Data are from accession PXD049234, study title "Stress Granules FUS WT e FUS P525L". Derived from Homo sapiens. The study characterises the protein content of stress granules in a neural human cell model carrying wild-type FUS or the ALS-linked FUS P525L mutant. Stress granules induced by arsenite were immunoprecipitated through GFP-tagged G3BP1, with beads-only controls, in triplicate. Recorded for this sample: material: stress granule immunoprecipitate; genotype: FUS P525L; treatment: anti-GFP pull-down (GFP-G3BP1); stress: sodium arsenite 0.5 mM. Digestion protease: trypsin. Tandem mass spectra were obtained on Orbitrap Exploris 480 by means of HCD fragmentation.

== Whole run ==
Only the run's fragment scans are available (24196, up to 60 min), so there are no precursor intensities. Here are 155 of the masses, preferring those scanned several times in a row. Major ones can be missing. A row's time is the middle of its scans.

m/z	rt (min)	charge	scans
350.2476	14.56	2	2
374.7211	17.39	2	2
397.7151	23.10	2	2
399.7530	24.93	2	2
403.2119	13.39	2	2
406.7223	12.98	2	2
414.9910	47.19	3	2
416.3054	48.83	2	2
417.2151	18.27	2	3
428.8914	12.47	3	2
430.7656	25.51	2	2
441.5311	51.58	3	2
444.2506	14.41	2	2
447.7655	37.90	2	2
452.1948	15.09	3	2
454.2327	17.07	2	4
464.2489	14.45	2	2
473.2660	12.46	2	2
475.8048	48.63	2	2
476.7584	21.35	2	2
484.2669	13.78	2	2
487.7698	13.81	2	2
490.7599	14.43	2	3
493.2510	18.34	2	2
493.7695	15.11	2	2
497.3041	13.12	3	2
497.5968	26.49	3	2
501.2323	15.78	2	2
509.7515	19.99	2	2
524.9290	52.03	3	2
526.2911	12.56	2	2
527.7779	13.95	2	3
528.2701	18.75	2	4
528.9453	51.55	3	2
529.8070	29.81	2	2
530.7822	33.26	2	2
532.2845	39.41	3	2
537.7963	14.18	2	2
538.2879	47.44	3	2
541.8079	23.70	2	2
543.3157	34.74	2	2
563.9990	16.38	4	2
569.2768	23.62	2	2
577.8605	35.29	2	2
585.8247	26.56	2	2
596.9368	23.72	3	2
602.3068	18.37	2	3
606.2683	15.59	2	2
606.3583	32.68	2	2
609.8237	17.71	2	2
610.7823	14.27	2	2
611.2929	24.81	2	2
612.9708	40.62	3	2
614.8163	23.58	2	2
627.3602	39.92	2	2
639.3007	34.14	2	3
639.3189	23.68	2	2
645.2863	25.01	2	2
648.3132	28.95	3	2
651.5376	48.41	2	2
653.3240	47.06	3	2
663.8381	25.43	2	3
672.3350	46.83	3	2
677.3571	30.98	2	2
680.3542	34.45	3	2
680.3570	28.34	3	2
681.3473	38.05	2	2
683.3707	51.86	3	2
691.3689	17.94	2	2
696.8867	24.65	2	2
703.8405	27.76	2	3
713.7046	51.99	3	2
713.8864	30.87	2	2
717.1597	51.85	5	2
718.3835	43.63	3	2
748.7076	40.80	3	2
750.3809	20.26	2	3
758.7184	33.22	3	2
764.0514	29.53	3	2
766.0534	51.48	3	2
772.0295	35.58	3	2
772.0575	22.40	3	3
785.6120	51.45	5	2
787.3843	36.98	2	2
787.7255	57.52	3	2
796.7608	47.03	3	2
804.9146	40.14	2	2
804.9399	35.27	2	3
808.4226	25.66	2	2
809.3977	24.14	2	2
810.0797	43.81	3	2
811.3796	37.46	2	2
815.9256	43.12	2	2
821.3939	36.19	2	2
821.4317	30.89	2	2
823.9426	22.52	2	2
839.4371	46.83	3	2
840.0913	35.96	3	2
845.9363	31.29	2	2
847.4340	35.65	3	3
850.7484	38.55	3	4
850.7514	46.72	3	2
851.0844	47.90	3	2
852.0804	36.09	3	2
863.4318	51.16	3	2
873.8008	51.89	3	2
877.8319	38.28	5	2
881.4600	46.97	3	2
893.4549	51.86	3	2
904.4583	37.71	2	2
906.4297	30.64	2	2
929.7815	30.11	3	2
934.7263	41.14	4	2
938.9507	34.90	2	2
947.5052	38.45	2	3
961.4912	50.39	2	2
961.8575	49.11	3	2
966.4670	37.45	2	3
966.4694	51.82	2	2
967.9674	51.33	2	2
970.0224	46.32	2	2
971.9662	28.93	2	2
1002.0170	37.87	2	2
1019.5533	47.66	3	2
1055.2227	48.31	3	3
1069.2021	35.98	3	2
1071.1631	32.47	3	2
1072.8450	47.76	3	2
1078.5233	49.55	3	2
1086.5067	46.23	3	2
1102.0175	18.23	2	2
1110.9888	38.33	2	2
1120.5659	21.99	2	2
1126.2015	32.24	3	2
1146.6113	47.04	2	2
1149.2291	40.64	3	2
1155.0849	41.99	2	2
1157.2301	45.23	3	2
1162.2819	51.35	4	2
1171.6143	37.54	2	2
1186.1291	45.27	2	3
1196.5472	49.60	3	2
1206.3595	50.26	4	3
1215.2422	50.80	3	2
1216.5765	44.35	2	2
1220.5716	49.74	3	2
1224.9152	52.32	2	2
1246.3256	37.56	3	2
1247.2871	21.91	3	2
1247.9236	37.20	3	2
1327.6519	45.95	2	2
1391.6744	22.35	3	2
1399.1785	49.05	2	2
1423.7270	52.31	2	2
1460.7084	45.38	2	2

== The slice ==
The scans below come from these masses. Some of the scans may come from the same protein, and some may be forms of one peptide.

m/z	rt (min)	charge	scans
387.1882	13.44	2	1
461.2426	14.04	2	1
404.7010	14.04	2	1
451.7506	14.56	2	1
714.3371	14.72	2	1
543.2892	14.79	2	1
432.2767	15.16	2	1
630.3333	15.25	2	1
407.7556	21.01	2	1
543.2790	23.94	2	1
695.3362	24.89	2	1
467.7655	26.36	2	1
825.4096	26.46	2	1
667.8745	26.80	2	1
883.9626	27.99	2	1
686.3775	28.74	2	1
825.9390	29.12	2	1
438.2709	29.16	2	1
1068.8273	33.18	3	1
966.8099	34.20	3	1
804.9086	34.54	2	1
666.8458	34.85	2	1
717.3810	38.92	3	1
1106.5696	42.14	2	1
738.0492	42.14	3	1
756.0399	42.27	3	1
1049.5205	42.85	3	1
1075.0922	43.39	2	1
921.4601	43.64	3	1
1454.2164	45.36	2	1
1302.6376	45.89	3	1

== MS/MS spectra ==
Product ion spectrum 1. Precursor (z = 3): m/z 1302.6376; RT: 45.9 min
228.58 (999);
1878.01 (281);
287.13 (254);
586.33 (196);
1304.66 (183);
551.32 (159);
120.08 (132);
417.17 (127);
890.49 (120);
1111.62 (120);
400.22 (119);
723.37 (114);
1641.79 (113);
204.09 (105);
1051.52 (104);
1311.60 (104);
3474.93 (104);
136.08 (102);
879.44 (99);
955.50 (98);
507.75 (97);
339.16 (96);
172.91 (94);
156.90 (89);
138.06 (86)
Peptide call: unassigned

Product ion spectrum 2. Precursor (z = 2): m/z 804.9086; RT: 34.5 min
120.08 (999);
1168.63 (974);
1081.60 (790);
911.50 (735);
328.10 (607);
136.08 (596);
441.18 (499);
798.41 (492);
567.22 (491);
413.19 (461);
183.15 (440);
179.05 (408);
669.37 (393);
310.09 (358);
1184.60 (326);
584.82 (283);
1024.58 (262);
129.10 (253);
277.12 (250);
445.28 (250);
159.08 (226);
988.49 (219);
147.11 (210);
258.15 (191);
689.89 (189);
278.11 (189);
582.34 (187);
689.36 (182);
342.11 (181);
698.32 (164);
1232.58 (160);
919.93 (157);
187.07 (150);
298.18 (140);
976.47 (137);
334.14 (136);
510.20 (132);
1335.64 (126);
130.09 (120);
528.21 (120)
Peptide call: C[Pyro-carbamidomethyl]SPISGLLESHGIQK [moderate, 75%]; or none of these [very low, 25%]
Fragment assignments: 129.10 is y1-18 | 130.09 is y1-17 | 147.11 is y1 | 258.15 is y2-17 | 298.18 is int SPI | 310.09 is b3-18 | 328.10 is b3 | 413.19 is a4 | 441.18 is b4 | 445.28 is y4 | 510.20 is b5-18 | 528.21 is b5 | 567.22 is b6-18 | 582.34 is y5 | 584.82 is y11(2+) | 669.37 is y6 | 689.89 is y13(2+) | 698.32 is b7 | 798.41 is y7 | 911.50 is y8 | 1024.58 is y9 | 1081.60 is y10 | 1168.63 is y11

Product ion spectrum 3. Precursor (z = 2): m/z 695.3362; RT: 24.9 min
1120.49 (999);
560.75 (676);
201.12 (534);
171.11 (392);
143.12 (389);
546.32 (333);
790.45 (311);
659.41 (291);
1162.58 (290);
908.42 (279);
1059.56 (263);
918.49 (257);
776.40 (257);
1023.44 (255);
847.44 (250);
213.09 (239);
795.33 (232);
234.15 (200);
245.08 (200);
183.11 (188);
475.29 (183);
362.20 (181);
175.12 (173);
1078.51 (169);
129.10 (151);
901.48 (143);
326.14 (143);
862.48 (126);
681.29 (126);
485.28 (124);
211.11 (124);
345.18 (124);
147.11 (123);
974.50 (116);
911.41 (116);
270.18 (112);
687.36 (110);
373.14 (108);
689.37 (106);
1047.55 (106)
Peptide call: GIVPDLNSEC[Carbamidomethyl]ASK [very high, 99%]
Fragment assignments: 129.10 is y1-18 | 143.12 is a2 | 147.11 is y1 | 171.11 is b2 | 234.15 is y2 | 270.18 is b3 | 560.75 is y10(2+) | 681.29 is y6 | 795.33 is y7 | 908.42 is y8 | 1023.44 is y9 | 1120.49 is y10

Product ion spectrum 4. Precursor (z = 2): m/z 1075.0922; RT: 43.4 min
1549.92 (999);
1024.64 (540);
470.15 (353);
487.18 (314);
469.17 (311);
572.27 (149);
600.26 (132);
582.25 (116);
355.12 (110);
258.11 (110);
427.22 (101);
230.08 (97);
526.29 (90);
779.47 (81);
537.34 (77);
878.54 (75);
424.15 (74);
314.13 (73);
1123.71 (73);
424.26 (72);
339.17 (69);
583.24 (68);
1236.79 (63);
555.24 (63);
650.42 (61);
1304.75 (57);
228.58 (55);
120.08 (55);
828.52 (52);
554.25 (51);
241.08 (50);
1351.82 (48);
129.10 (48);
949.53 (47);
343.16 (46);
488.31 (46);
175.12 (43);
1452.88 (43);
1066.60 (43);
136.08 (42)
Peptide call: QENDIPTDLVPVNLLLEVK [very high, 99%]
Fragment assignments: 129.10 is y1-18 | 230.08 is int ND | 241.08 is b2-17 | 258.11 is b2 | 314.13 is int PTD | 343.16 is int NDI | 355.12 is b3-17 | 424.26 is int PVNL | 427.22 is int DIPT | 469.17 is b4-18 | 470.15 is b4-17 | 487.18 is b4 | 488.31 is y4 | 526.29 is int PTDLV | 537.34 is int PVNLL | 572.27 is a5 | 582.25 is b5-18 | 583.24 is b5-17 | 600.26 is b5 | 650.42 is int PVNLLL | 828.52 is y7 | 1024.64 is y9 | 1123.71 is y10 | 1236.79 is y11 | 1351.82 is y12 | 1452.88 is y13 | 1549.92 is y14

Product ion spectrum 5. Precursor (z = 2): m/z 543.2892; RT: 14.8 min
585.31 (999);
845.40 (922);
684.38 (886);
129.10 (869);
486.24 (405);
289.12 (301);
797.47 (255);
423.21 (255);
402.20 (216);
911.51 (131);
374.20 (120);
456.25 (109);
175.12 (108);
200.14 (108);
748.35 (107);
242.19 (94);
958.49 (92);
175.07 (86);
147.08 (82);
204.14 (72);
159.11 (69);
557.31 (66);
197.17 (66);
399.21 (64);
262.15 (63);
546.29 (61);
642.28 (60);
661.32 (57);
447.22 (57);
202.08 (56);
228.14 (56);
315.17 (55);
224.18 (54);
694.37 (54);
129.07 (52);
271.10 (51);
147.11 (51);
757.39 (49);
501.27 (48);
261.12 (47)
Peptide call: SSNLVVSHSR [very high, 99%]
Fragment assignments: 147.08 is a2 | 175.07 is b2 | 175.12 is y1 | 200.14 is int NL-28 | 202.08 is int SN | 228.14 is int NL | 261.12 is a3 | 262.15 is y2 | 271.10 is b3-18 | 289.12 is b3 | 315.17 is int SNL | 374.20 is a4 | 399.21 is y3 | 402.20 is b4 | 486.24 is y4 | 501.27 is b5 | 585.31 is y5 | 684.38 is y6 | 797.47 is y7 | 911.51 is y8

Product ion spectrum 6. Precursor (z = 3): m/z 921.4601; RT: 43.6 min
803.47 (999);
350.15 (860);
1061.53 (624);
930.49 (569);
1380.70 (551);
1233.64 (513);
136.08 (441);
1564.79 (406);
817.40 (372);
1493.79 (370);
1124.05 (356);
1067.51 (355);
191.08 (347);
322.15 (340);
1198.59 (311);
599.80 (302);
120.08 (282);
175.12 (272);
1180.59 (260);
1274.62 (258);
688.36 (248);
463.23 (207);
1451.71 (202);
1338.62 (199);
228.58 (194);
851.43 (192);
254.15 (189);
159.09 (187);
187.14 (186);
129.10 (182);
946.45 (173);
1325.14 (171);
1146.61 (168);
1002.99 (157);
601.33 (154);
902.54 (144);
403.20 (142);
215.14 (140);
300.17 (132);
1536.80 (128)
Peptide call: ITGMLLEIDNSELLHMLESPESLR with a sodium ion in place of a proton (+21.982 Da) (unlocalised) [high, 90%]
Fragment assignments: 175.12 is y1 | 187.14 is a2 | 215.14 is b2 | 254.15 is b3-18 | 403.20 is b4 | 599.80 is y10(2+) | 601.33 is y5 | 688.36 is y6 | 817.40 is y7 | 851.43 is b15(2+) | 930.49 is y8 | 946.45 is y16(2+) | 1002.99 is y17(2+) | 1061.53 is y9 | 1067.51 is y18(2+) | 1124.05 is y19(2+) | 1180.59 is y20(2+) | 1198.59 is y10 | 1274.62 is y22(2+) | 1325.14 is y23(2+) | 1338.62 is b12 | 1451.71 is b13 | 1536.80 is a14 | 1564.79 is b14

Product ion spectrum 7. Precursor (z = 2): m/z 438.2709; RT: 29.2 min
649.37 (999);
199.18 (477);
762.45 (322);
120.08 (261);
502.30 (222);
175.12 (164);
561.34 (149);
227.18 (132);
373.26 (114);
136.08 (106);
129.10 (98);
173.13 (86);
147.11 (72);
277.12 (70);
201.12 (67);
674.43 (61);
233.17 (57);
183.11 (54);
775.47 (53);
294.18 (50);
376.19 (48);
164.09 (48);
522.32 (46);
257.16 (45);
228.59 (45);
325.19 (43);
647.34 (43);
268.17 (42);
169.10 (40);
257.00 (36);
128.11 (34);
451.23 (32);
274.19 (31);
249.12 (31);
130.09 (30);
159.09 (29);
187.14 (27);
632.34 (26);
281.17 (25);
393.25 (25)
Peptide call: ILFEVVR [very high, 99%]
Fragment assignments: 120.08 is imm. F | 175.12 is y1 | 199.18 is a2 | 227.18 is b2 | 249.12 is int FE-28 | 257.16 is y2-17 | 274.19 is y2 | 277.12 is int FE | 325.19 is y5(2+) | 373.26 is y3 | 376.19 is int FEV | 502.30 is y4 | 632.34 is y5-17 | 649.37 is y5 | 762.45 is y6

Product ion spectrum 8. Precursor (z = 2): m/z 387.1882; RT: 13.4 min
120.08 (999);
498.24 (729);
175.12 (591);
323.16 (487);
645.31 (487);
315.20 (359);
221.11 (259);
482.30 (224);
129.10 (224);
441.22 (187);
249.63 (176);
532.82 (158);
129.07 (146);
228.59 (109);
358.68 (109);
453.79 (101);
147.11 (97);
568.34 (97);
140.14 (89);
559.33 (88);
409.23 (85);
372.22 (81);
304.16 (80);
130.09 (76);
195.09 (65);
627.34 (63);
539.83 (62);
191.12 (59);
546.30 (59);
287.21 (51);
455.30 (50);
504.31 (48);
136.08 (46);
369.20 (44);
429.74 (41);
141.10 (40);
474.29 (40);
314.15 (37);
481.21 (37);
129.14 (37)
Peptide call: GAFGHER [very high, 99%]
Fragment assignments: 120.08 is imm. F | 129.07 is b2 | 175.12 is y1 | 195.09 is int GH | 249.63 is y4(2+) | 304.16 is y2 | 314.15 is y5-18(2+) | 323.16 is y5(2+) | 358.68 is y6(2+) | 441.22 is y3 | 481.21 is y4-17 | 498.24 is y4 | 645.31 is y5

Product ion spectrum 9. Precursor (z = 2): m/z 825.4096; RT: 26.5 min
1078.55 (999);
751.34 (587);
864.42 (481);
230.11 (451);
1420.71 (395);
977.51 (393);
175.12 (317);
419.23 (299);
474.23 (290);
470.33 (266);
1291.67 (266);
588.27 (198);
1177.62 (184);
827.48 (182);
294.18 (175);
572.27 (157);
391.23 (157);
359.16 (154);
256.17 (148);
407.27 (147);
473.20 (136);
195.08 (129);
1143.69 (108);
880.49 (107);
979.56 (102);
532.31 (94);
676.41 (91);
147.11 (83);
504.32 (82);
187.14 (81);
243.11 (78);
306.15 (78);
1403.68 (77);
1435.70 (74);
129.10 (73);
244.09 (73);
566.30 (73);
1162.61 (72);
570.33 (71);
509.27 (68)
Peptide call: TQENVTLIYNPSDR [very high, 99%]
Fragment assignments: 175.12 is y1 | 230.11 is b2 | 244.09 is int EN | 359.16 is b3 | 473.20 is b4 | 474.23 is y4 | 572.27 is b5 | 588.27 is y5 | 751.34 is y6 | 864.42 is y7 | 977.51 is y8 | 1078.55 is y9 | 1177.62 is y10 | 1291.67 is y11 | 1403.68 is y12-17 | 1420.71 is y12

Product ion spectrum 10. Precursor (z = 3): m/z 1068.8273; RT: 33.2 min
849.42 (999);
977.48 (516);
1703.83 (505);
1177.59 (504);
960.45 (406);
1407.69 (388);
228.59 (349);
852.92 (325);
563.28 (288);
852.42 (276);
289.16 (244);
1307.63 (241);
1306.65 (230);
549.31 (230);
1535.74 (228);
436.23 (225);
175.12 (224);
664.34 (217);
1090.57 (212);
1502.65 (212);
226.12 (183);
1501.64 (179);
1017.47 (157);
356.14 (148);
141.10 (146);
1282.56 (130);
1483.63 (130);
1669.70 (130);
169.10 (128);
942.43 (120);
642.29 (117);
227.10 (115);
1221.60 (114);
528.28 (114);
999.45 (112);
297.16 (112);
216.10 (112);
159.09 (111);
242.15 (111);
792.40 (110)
Peptide call: QSALQMETAGPEEEPAGATESLQGQDLFNR [very high, 99%]
Fragment assignments: 141.10 is int PA-28 | 169.10 is int PA | 175.12 is y1 | 216.10 is b2 | 226.12 is int AGP | 227.10 is int PE | 242.15 is int LQ | 289.16 is y2 | 297.16 is int PAGA | 356.14 is int PEE | 436.23 is y3 | 528.28 is b5 | 549.31 is y4 | 642.29 is b6-17 | 664.34 is y5 | 792.40 is y6 | 849.42 is y7 | 852.42 is y16(2+) | 852.92 is y16(2+) isotope | 942.43 is b9-18 | 960.45 is b9 | 977.48 is y8 | 999.45 is b10-18 | 1017.47 is b10 | 1090.57 is y9 | 1177.59 is y10 | 1306.65 is y11 | 1407.69 is y12 | 1483.63 is b14-18 | 1501.64 is b14 | 1502.65 is b14 isotope | 1535.74 is y14 | 1703.83 is y16

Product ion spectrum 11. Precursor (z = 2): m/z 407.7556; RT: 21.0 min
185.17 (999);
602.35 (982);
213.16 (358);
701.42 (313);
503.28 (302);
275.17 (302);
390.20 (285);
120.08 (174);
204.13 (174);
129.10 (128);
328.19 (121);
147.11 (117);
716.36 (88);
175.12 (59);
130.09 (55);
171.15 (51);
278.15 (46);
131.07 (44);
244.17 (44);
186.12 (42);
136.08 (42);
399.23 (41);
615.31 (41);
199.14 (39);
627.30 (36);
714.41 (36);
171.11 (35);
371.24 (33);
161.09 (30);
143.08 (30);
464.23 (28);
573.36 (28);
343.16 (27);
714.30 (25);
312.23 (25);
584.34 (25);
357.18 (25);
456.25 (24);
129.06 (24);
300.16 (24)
Peptide call: IVVLDAGK [very high, 99%]
Fragment assignments: 129.10 is y1-18 | 130.09 is y1-17 | 147.11 is y1 | 171.15 is int VV-28 | 185.17 is a2 | 186.12 is y2-18 | 199.14 is int VV | 204.13 is y2 | 213.16 is b2 | 275.17 is y3 | 300.16 is int LDA | 312.23 is b3 | 328.19 is int VLD | 357.18 is int LDAG | 390.20 is y4 | 399.23 is int VLDA | 503.28 is y5 | 584.34 is y6-18 | 602.35 is y6 | 701.42 is y7

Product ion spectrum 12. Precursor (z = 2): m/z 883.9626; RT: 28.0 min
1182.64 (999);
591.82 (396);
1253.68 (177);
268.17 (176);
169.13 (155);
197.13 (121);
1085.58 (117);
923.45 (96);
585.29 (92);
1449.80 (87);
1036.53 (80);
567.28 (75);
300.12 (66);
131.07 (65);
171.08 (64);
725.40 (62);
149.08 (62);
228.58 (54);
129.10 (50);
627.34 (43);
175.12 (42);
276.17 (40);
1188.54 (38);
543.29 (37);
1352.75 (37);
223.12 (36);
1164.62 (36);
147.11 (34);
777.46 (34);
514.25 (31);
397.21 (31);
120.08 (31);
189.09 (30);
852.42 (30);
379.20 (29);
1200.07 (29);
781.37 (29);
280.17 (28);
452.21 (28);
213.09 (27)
Peptide call: STEPVAPPEQLSEAALK [high, 90%]
Fragment assignments: 129.10 is y1-18 | 147.11 is y1 | 169.13 is int PV-28 | 171.08 is b2-18 | 189.09 is b2 | 197.13 is int PV | 268.17 is int PVA | 300.12 is b3-18 | 397.21 is int EPVA | 452.21 is int PPEQ | 514.25 is b5 | 543.29 is y10(2+) | 567.28 is b6-18 | 585.29 is b6 | 591.82 is y11(2+) | 627.34 is y12(2+) | 725.40 is y14(2+) | 1085.58 is y10 | 1164.62 is y11-18 | 1182.64 is y11 | 1253.68 is y12 | 1352.75 is y13 | 1449.80 is y14

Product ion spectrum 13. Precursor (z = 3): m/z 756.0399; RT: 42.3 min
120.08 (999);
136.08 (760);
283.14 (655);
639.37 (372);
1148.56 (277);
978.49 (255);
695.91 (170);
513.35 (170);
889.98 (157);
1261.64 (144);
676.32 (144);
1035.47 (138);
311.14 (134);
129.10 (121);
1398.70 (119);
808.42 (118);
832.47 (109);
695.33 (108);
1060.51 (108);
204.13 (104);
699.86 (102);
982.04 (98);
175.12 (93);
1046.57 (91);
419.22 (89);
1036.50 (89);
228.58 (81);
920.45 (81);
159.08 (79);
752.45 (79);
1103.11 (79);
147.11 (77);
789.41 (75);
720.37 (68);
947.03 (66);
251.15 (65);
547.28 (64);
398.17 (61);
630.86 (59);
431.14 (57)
Peptide call: FYSLDELHILDMIEQGSAGK [very high, 99%]
Fragment assignments: 120.08 is imm. F | 129.10 is y1-18 | 136.08 is imm. Y | 147.11 is y1 | 159.08 is int SA | 204.13 is y2 | 251.15 is int LH | 283.14 is a2 | 311.14 is b2 | 398.17 is b3 | 419.22 is y5 | 547.28 is y6 | 676.32 is y7 | 699.86 is y13(2+) | 789.41 is y8 | 920.45 is y9 | 978.49 is y18(2+) | 1035.47 is y10 | 1060.51 is b19(2+) | 1148.56 is y11 | 1261.64 is y12 | 1398.70 is y13

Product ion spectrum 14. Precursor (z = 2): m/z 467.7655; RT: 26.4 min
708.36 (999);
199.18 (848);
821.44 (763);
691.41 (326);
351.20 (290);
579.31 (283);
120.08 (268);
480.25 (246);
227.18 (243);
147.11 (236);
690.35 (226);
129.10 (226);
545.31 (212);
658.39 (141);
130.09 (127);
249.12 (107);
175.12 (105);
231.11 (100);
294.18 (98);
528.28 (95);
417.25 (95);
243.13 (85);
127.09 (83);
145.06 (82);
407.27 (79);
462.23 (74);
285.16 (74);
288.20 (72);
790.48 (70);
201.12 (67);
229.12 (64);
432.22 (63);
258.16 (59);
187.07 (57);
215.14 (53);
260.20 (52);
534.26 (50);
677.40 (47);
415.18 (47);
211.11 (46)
Peptide call: ILEVEGFK [very high, 99%]
Fragment assignments: 120.08 is imm. F | 129.10 is y1-18 | 130.09 is y1-17 | 147.11 is y1 | 187.07 is int EG | 199.18 is a2 | 201.12 is int EV-28 | 211.11 is int EV-18 | 215.14 is int LE-28 | 227.18 is b2 | 229.12 is int EV | 243.13 is int LE | 294.18 is y2 | 351.20 is y3 | 415.18 is int EVEG | 462.23 is y4-18 | 480.25 is y4 | 579.31 is y5 | 690.35 is y6-18 | 708.36 is y6 | 821.44 is y7

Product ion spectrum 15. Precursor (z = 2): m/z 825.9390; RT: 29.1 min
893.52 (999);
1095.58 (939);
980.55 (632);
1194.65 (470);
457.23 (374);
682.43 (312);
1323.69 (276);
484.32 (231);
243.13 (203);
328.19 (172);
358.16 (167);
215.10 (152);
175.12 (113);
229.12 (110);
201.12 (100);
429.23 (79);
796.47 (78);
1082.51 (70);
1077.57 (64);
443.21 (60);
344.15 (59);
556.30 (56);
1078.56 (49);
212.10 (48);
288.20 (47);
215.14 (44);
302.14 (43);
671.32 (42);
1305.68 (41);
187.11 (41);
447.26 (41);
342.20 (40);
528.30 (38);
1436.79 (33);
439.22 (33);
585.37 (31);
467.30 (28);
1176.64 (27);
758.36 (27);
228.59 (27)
Peptide call: VDIEVDSPNPTPVLR [very high, 99%]
Fragment assignments: 175.12 is y1 | 187.11 is a2 | 201.12 is int DI-28 | 212.10 is int PN | 215.10 is b2 | 215.14 is int IE-28 | 229.12 is int DI | 243.13 is int IE | 288.20 is y2 | 302.14 is int VDS | 328.19 is b3 | 342.20 is int IEV | 344.15 is int EVD | 358.16 is int DIE | 429.23 is a4 | 439.22 is b4-18 | 447.26 is y8(2+) | 457.23 is b4 | 467.30 is y4-17 | 484.32 is y4 | 528.30 is a5 | 556.30 is b5 | 585.37 is y5 | 671.32 is b6 | 682.43 is y6 | 758.36 is b7 | 796.47 is y7 | 893.52 is y8 | 980.55 is y9 | 1077.57 is y10-18 | 1078.56 is y10-17 | 1095.58 is y10 | 1176.64 is y11-18 | 1194.65 is y11 | 1305.68 is y12-18 | 1323.69 is y12 | 1436.79 is y13

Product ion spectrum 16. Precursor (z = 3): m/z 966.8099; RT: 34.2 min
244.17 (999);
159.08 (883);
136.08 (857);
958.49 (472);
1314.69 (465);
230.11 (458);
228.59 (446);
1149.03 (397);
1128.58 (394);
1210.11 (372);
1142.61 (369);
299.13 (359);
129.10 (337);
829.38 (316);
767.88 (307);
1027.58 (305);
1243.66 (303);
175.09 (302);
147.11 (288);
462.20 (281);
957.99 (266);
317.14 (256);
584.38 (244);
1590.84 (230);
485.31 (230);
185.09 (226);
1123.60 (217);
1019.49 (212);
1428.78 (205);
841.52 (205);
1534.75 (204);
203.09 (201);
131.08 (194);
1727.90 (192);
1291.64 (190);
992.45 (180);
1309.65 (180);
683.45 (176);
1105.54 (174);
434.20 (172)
Peptide call: TGASYYGEQTLHYIATN[Deamidated]GESAVVQLPK [very high, 99%]
Fragment assignments: 129.10 is y1-18 | 131.08 is a2 | 136.08 is imm. Y | 147.11 is y1 | 159.08 is b2 | 230.11 is b3 | 244.17 is y2 | 299.13 is b4-18 | 317.14 is b4 | 462.20 is b5-18 | 485.31 is y4 | 584.38 is y5 | 683.45 is y6 | 841.52 is y8 | 1027.58 is y10 | 1128.58 is y21(2+) | 1142.61 is y11 | 1149.03 is b22-18(2+) | 1210.11 is y22(2+) | 1243.66 is y12 | 1291.64 is y23(2+) | 1314.69 is y13 | 1590.84 is y15 | 1727.90 is y16

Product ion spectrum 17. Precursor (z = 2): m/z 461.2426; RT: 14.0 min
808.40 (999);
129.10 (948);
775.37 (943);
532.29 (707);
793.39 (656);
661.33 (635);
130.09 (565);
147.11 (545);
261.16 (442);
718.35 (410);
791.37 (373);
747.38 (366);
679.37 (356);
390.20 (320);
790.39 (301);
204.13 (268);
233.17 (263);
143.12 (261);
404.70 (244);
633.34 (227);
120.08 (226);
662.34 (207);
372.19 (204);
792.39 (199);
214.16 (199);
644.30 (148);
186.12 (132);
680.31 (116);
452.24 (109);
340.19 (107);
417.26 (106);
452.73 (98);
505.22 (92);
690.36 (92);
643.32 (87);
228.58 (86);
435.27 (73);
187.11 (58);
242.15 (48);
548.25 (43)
Peptide call: IFRDEGGK [very high, 99%]
Fragment assignments: 120.08 is imm. F | 129.10 is y1-18 | 130.09 is y1-17 | 147.11 is y1 | 186.12 is y2-18 | 187.11 is y2-17 | 204.13 is y2 | 233.17 is a2 | 261.16 is b2 | 372.19 is y4-18 | 390.20 is y4 | 404.70 is y7(2+) | 417.26 is b3 | 452.24 is prec-18(2+) | 452.73 is prec-17(2+) | 505.22 is y5 | 532.29 is b4 | 548.25 is int FRDE | 633.34 is a5 | 643.32 is b5-18 | 644.30 is b5-17 | 661.33 is b5 | 690.36 is a6 | 718.35 is b6 | 747.38 is a7 | 775.37 is b7 | 790.39 is y7-18 | 791.37 is y7-17 | 808.40 is y7

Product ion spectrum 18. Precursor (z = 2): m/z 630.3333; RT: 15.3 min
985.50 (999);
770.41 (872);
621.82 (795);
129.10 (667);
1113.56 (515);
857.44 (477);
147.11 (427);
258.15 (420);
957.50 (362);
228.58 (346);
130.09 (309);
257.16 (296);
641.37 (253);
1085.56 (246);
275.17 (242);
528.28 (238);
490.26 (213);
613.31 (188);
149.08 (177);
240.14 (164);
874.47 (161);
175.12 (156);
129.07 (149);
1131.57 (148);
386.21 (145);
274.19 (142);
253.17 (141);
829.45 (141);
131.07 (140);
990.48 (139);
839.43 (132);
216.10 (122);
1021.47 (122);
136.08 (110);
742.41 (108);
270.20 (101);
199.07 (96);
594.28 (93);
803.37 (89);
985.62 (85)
Peptide call: LREELESQQK [very high, 99%]
Fragment assignments: 129.10 is y1-18 | 130.09 is y1-17 | 147.11 is y1 | 216.10 is int SQ | 253.17 is b2-17 | 257.16 is y2-18 | 258.15 is y2-17 | 270.20 is b2 | 275.17 is y2 | 386.21 is y3-17 | 490.26 is y4 | 528.28 is b4 | 621.82 is prec-17(2+) | 641.37 is b5 | 742.41 is a6 | 770.41 is b6 | 829.45 is a7 | 839.43 is b7-18 | 857.44 is b7 | 957.50 is a8 | 985.50 is b8 | 990.48 is y8 | 1085.56 is a9 | 1113.56 is b9

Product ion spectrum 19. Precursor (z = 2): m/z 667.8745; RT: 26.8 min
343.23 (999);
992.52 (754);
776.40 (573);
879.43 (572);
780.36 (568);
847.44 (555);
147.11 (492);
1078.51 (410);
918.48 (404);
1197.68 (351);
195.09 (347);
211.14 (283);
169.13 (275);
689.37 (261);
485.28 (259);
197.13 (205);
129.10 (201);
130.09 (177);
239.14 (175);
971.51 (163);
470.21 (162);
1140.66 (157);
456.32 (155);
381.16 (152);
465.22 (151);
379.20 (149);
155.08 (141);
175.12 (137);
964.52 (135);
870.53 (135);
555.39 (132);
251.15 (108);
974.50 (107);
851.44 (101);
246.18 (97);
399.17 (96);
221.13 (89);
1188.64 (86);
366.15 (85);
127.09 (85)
Peptide call: HGGNVSLDVLPVK [very high, 99%]
Fragment assignments: 129.10 is y1-18 | 130.09 is y1-17 | 147.11 is y1 | 169.13 is int PV-28 | 195.09 is b2 | 197.13 is int PV | 211.14 is int LP | 246.18 is y2 | 343.23 is y3 | 366.15 is b4 | 456.32 is y4 | 465.22 is b5 | 555.39 is y5 | 780.36 is b8 | 851.44 is a9 | 870.53 is y8 | 879.43 is b9 | 964.52 is a10 | 974.50 is b10-18 | 992.52 is b10 | 1140.66 is y11 | 1188.64 is b12 | 1197.68 is y12

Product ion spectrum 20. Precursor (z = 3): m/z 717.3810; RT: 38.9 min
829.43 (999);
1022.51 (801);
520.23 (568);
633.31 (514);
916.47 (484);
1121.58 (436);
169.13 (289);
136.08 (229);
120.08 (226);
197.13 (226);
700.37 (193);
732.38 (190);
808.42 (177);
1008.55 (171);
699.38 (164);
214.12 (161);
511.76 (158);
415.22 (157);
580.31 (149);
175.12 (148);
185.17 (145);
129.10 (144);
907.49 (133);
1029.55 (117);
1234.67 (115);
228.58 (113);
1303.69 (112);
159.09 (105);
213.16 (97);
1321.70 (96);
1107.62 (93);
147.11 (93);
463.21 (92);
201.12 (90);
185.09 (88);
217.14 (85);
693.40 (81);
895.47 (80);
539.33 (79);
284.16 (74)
Peptide call: ISEHLLDVDVLSPVLGGAC[Carbamidomethyl]R [very high, 99%]
Fragment assignments: 169.13 is int PV-28 | 175.12 is y1 | 185.09 is int SP | 185.17 is int VL-28 | 197.13 is int PV | 201.12 is b2 | 213.16 is int VL | 284.16 is int SPV | 415.22 is y8(2+) | 463.21 is y4 | 511.76 is b9(2+) | 520.23 is y5 | 580.31 is b5 | 633.31 is y6 | 732.38 is y7 | 808.42 is b7 | 829.43 is y8 | 907.49 is b8 | 916.47 is y9 | 1022.51 is b9 | 1029.55 is y10 | 1121.58 is b10 | 1234.67 is b11 | 1303.69 is b12-18 | 1321.70 is b12
Probably mixed in: AAALVLQTIWGYK [z=2] - 147.11 is y1 | 214.12 is b3 | 895.47 is y7 | 1008.55 is y8 | 1107.62 is y9

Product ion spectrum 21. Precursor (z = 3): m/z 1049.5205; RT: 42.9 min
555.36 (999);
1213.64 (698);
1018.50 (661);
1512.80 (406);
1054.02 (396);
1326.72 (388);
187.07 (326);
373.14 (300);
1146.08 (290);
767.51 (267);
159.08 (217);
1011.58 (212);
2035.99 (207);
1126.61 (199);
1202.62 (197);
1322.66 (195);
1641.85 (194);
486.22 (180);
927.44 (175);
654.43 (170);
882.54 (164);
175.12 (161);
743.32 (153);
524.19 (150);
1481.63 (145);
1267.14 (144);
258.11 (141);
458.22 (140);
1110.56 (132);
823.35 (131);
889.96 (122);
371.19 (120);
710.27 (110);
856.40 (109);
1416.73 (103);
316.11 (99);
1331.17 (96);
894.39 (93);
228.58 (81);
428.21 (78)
Peptide call: DAEGLQELALAPC[Carbamidomethyl]HEWLSDEDLVPVLAR [very high, 99%]
Fragment assignments: 159.08 is a2 | 175.12 is y1 | 187.07 is b2 | 258.11 is int QE | 316.11 is b3 | 371.19 is int LQE | 373.14 is b4 | 428.21 is int EGLQ | 458.22 is a5 | 486.22 is b5 | 524.19 is int PC[Carbamidomethyl]HE | 555.36 is y5 | 654.43 is y6 | 710.27 is int PC[Carbamidomethyl]HEW | 743.32 is b7 | 767.51 is y7 | 823.35 is int PC[Carbamidomethyl]HEWL | 856.40 is b8 | 882.54 is y8 | 889.96 is y15(2+) | 927.44 is b9 | 1011.58 is y9 | 1018.50 is y17(2+) | 1054.02 is y18(2+) | 1110.56 is y19(2+) | 1126.61 is y10 | 1146.08 is y20(2+) | 1202.62 is y21(2+) | 1213.64 is y11 | 1267.14 is y22(2+) | 1322.66 is y23-17(2+) | 1326.72 is y12 | 1331.17 is y23(2+) | 1512.80 is y13 | 1641.85 is y14 | 2035.99 is y17

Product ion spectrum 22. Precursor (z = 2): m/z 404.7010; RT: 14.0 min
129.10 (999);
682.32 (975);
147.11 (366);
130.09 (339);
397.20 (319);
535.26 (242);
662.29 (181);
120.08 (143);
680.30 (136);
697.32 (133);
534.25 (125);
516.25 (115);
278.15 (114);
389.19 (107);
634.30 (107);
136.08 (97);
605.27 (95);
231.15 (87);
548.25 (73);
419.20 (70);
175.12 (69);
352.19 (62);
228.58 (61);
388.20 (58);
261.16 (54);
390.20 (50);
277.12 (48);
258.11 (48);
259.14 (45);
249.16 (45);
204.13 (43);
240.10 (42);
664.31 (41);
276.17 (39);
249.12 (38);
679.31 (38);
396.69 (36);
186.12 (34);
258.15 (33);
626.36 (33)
Compared with scan 17, this peptide measures about 113.08 Da lighter. The peaks in common include that scan's y1, y2 and y4. Moved by the same mass: scan 17's b4 to 419.20 (b3 here), b5 to 548.25 (b4 here), b6 to 605.27 (b5 here), b7 to 662.29 (b6 here).
Peptide call: FRDEGGK [high, 95%]
Fragment assignments: 120.08 is imm. F | 129.10 is y1-18 | 130.09 is y1-17 | 147.11 is y1 | 186.12 is y2-18 | 204.13 is y2 | 261.16 is y3 | 390.20 is y4 | 419.20 is b3 | 548.25 is b4 | 605.27 is b5 | 634.30 is a6 | 662.29 is b6

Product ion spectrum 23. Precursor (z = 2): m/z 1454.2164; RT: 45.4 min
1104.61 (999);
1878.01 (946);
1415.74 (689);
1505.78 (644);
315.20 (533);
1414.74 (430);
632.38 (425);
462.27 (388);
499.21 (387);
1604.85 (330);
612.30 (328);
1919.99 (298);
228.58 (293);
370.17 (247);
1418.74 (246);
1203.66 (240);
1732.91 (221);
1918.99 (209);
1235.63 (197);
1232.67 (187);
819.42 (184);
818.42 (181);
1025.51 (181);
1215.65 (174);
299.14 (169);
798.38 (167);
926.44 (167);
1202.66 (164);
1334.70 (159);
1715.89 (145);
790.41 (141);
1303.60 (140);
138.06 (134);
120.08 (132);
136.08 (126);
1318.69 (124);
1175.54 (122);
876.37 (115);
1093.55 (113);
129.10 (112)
Peptide call: YDVPSNAELWQVSWQPFLDGIFPAK [high, 90%]
Fragment assignments: 120.08 is imm. F | 129.10 is y1-18 | 136.08 is imm. Y | 299.14 is int PSN | 315.20 is y3 | 370.17 is int PSNA | 462.27 is y4 | 499.21 is int PSNAE | 612.30 is int PSNAEL | 632.38 is y6 | 876.37 is b8 | 1104.61 is y10 | 1175.54 is b10 | 1215.65 is y11-17 | 1232.67 is y11 | 1303.60 is b11 | 1418.74 is y12 | 1505.78 is y13 | 1604.85 is y14 | 1715.89 is y15-17 | 1732.91 is y15 | 1918.99 is y16 | 1919.99 is y16 isotope

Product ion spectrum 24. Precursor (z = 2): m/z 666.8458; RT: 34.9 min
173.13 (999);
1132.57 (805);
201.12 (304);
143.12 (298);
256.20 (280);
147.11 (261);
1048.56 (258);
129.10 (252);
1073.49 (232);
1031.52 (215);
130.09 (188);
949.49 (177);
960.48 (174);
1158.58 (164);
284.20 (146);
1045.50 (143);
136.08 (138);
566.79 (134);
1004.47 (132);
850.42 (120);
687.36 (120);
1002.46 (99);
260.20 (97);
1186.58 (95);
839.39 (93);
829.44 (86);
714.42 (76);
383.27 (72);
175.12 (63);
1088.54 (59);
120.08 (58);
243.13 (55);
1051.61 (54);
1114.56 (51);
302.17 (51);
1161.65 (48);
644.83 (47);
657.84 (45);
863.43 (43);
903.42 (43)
Peptide call: KLEDTLEEDIK [high, 90%]
Fragment assignments: 129.10 is y1-18 | 130.09 is y1-17 | 147.11 is y1 | 260.20 is y2 | 657.84 is prec-18(2+) | 829.44 is b7 | 1045.50 is a9 | 1073.49 is b9 | 1158.58 is a10 | 1186.58 is b10

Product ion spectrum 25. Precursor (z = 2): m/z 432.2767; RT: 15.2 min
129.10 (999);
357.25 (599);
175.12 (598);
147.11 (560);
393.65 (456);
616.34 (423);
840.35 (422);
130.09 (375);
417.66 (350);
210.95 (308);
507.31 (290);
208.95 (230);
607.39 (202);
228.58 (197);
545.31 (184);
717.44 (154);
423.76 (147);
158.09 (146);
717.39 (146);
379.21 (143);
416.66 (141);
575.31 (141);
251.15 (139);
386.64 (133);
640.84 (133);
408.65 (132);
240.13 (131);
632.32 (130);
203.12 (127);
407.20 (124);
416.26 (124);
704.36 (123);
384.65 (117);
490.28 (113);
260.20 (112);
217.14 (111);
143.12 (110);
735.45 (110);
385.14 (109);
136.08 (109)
Peptide call: KQHLPLK [very high, 99%]
Fragment assignments: 129.10 is y1-18 | 130.09 is y1-17 | 147.11 is y1 | 240.13 is b2-17 | 260.20 is y2 | 357.25 is y3 | 379.21 is int QHL | 490.28 is b4-17 | 507.31 is b4 | 607.39 is y5 | 717.44 is b6 | 735.45 is y6

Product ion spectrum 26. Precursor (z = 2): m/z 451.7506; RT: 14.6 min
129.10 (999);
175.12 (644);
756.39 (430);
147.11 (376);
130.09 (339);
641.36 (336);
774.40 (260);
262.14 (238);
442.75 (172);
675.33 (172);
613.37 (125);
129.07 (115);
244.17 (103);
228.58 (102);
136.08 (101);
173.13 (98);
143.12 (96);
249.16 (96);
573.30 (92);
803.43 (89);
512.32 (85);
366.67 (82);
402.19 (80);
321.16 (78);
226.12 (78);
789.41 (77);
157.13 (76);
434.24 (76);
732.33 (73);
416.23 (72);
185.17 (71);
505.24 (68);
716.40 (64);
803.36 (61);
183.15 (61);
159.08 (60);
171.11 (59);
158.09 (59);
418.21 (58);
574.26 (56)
Peptide call: IRELEDK [moderate, 80%]; or LRLEEDK [very low, 10%]
Different peptides fit this precursor.
Fragment assignments under the best match: 129.10 is y1-18 | 130.09 is y1-17 | 147.11 is y1 | 262.14 is y2 | 512.32 is b4 | 613.37 is a5 | 641.36 is b5 | 756.39 is b6 | 789.41 is y6

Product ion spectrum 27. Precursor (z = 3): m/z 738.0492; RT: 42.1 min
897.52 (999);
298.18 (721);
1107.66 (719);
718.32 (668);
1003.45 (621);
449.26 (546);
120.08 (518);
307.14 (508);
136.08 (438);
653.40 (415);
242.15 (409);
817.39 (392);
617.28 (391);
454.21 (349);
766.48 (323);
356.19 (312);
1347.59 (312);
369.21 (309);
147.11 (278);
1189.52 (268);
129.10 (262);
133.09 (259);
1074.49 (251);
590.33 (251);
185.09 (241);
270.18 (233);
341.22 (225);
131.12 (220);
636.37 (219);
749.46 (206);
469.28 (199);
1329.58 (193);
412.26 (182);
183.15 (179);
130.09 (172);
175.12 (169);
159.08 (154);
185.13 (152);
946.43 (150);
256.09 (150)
Peptide call: IQNLLALVGTDAGEVTYFC[Carbamidomethyl]K [very high, 99%]
Fragment assignments: 120.08 is imm. F | 129.10 is y1-18 | 130.09 is y1-17 | 136.08 is imm. Y | 147.11 is y1 | 159.08 is int GT | 185.13 is int LA | 242.15 is b2 | 270.18 is int LVG | 307.14 is y2 | 341.22 is int NLL | 356.19 is b3 | 412.26 is int NLLA | 454.21 is y3 | 469.28 is b4 | 617.28 is y4 | 636.37 is b6-17 | 653.40 is b6 | 718.32 is y5 | 749.46 is b7-17 | 766.48 is b7 | 817.39 is y6 | 946.43 is y7 | 1003.45 is y8 | 1074.49 is y9 | 1189.52 is y10 | 1329.58 is y12-18 | 1347.59 is y12

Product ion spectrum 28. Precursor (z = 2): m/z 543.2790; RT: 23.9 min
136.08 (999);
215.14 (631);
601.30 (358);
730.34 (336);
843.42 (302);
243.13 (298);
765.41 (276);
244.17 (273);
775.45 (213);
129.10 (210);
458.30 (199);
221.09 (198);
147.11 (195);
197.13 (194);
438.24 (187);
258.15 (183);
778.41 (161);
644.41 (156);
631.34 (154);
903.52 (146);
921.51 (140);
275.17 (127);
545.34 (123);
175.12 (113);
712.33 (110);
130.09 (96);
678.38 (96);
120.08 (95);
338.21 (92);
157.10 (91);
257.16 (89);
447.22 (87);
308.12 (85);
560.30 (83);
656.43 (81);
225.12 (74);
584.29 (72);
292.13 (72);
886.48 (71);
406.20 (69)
Peptide call: ELLEYYQK [very high, 99%]
Fragment assignments: 129.10 is y1-18 | 130.09 is y1-17 | 136.08 is imm. Y | 147.11 is y1 | 215.14 is a2 | 225.12 is b2-18 | 243.13 is b2 | 257.16 is y2-18 | 258.15 is y2-17 | 275.17 is y2 | 292.13 is int YQ | 338.21 is b3-18 | 406.20 is int LEY | 438.24 is y3 | 601.30 is y4 | 712.33 is y5-18 | 730.34 is y5 | 843.42 is y6

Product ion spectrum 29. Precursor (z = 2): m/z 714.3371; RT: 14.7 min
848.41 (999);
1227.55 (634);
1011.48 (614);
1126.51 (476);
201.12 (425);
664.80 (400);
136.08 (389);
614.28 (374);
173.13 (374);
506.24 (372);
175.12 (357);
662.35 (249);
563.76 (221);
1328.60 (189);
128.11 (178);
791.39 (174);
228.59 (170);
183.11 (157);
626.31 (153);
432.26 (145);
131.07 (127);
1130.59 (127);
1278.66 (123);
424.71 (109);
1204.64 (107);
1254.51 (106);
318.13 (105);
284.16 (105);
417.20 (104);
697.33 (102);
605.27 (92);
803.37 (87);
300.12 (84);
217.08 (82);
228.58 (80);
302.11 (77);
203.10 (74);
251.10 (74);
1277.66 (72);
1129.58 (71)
Peptide call: VTTDYGETEKER [very high, 99%]
Fragment assignments: 136.08 is imm. Y | 173.13 is a2 | 175.12 is y1 | 183.11 is b2-18 | 201.12 is b2 | 203.10 is int TT | 217.08 is int TD | 284.16 is b3-18 | 300.12 is int TTD-18 | 318.13 is int TTD | 417.20 is b4 | 424.71 is y7(2+) | 432.26 is y3 | 506.24 is y8(2+) | 563.76 is y9(2+) | 605.27 is y10-18(2+) | 614.28 is y10(2+) | 662.35 is y5 | 664.80 is y11(2+) | 791.39 is y6 | 848.41 is y7 | 1011.48 is y8 | 1126.51 is y9 | 1227.55 is y10 | 1328.60 is y11

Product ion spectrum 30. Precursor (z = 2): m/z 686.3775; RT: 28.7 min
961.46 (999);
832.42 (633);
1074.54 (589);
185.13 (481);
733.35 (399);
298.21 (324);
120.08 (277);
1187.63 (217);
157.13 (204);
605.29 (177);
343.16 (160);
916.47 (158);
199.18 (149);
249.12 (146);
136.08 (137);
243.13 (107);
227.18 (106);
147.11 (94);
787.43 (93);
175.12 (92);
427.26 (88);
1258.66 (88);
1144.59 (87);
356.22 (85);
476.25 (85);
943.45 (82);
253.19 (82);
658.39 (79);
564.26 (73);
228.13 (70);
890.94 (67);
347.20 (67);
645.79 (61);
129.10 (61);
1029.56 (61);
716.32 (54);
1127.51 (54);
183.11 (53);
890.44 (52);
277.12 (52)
Peptide call: LALLEVQEETAR [very high, 99%]
Fragment assignments: 157.13 is a2 | 175.12 is y1 | 185.13 is b2 | 199.18 is int LL-28 | 227.18 is int LL | 243.13 is int LE | 298.21 is b3 | 347.20 is y3 | 356.22 is int LLE | 427.26 is int ALLE | 476.25 is y4 | 605.29 is y5 | 716.32 is y6-17 | 733.35 is y6 | 832.42 is y7 | 943.45 is y8-18 | 961.46 is y8 | 1074.54 is y9 | 1187.63 is y10 | 1258.66 is y11
Probably mixed in: LNDLEEALQQAK [z=2] - 147.11 is y1 | 228.13 is b2 | 343.16 is b3 | 658.39 is y6 | 787.43 is y7 | 916.47 is y8 | 1029.56 is y9 | 1144.59 is y10

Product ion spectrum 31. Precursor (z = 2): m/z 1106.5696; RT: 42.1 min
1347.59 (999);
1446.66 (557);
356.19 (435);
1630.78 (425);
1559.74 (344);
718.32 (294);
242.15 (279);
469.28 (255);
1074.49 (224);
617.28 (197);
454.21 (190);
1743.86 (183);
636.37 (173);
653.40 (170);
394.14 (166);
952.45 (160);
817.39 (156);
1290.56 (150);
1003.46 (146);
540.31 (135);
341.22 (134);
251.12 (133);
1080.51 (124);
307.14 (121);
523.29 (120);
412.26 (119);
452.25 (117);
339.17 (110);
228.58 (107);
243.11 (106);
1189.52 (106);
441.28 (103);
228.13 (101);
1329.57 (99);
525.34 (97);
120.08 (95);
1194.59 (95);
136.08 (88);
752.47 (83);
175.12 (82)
Same neutral mass as scan 27, in a different charge state and at about the same time. Recurring here: that scan's y3, y4, y5, y6, y8, y9, y10 and y12.
Peptide call: IQNLLALVGTDAGEVTYFC[Carbamidomethyl]K [very high, 99%]
Fragment assignments: 120.08 is imm. F | 136.08 is imm. Y | 228.13 is int NL | 242.15 is b2 | 243.11 is int QN | 307.14 is y2 | 339.17 is b3-17 | 341.22 is int NLL | 356.19 is b3 | 412.26 is int NLLA | 441.28 is a4 | 452.25 is b4-17 | 454.21 is y3 | 469.28 is b4 | 617.28 is y4 | 636.37 is b6-17 | 653.40 is b6 | 718.32 is y5 | 817.39 is y6 | 1003.46 is y8 | 1074.49 is y9 | 1189.52 is y10 | 1290.56 is y11 | 1329.57 is y12-18 | 1347.59 is y12 | 1446.66 is y13 | 1559.74 is y14 | 1630.78 is y15 | 1743.86 is y16

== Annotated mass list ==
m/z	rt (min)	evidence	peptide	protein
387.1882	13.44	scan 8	GAFGHER	DTYMK
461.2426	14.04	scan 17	IFRDEGGK	SLC25A6
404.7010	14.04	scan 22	FRDEGGK	SLC25A6
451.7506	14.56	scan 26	IRELEDK (uncertain)	CCDC77 (or a close relative), if the peptide is right
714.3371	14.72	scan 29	VTTDYGETEKER	DZIP3
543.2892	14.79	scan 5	SSNLVVSHSR	WDR59
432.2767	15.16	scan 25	KQHLPLK	CEP192
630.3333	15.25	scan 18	LREELESQQK	CEP164
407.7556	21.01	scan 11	IVVLDAGK	CEP192
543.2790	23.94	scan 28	ELLEYYQK	CCDC77
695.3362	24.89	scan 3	GIVPDLNSEC[Carbamidomethyl]ASK	CEP192
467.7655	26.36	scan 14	ILEVEGFK	CCDC77
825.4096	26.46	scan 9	TQENVTLIYNPSDR	CEP192
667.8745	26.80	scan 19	HGGNVSLDVLPVK	CEP192
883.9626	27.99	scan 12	STEPVAPPEQLSEAALK	CEP164
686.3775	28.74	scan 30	LALLEVQEETAR	CEP164
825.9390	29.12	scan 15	VDIEVDSPNPTPVLR	CEP192
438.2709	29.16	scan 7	ILFEVVR	DZIP3 (or a close relative)
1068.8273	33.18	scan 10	QSALQMETAGPEEEPAGATESLQGQDLFNR	CEP192
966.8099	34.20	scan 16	TGASYYGEQTLHYIATN[Deamidated]GESAVVQLPK	EIF2A
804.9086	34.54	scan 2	C[Pyro-carbamidomethyl]SPISGLLESHGIQK (uncertain)	CEP192, if the peptide is right
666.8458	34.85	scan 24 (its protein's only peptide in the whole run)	KLEDTLEEDIK	SYNE1 (rests on one peptide)
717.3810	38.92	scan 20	ISEHLLDVDVLSPVLGGAC[Carbamidomethyl]R	CEP164
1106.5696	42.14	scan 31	IQNLLALVGTDAGEVTYFC[Carbamidomethyl]K	CCDC77
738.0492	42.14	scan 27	IQNLLALVGTDAGEVTYFC[Carbamidomethyl]K	CCDC77
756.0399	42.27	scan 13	FYSLDELHILDMIEQGSAGK	DZIP3
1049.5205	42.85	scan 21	DAEGLQELALAPC[Carbamidomethyl]HEWLSDEDLVPVLAR	FBXL15
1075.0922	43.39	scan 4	QENDIPTDLVPVNLLLEVK	DZIP3
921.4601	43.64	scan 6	ITGMLLEIDNSELLHMLESPESLR with a sodium ion in place of a proton (+21.982 Da); the site is not settled	PABPC1 (or a close relative)
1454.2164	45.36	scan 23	YDVPSNAELWQVSWQPFLDGIFPAK	EIF2A
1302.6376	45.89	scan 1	no label	-

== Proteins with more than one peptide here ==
- Scans 3, 9, 10, 11, 15, 19 and 25: 7 peptides of Centrosomal protein of 192 kDa (CEP192, Q8TEP8). These scans cover residues 118-147, 174-181, 343-355, 1620-1634, 1667-1673, 1957-1970 and 2093-2105 of its 2537 residues. Scan 2 may belong here too.
- Scans 4, 7, 13 and 29: 4 peptides of E3 ubiquitin-protein ligase DZIP3 (DZIP3, Q86Y13). These scans cover residues 37-55, 336-342 and 719-750 of its 1208 residues. 1 of the peptides could also come from a close relative.
- Scans 12, 18, 20 and 30: 4 peptides of Centrosomal protein of 164 kDa (CEP164, Q9UPV0). These scans cover residues 419-438, 577-593, 699-708 and 942-953 of its 1460 residues.
- Scans 14, 27, 28 and 31: 3 peptides of Coiled-coil domain-containing protein 77 (CCDC77, Q9BR77). These scans cover residues 57-64, 146-165 and 414-421 of its 488 residues. Scan 26 may belong here too.
- Scans 16 and 23: 2 peptides of Eukaryotic translation initiation factor 2A (EIF2A, Q9BY44). These scans cover residues 246-272 and 400-424 of its 585 residues.
- Scans 17 and 22: 2 peptides of ADP/ATP translocase 3 (SLC25A6, P12236). These scans cover residues 261-268 of its 298 residues.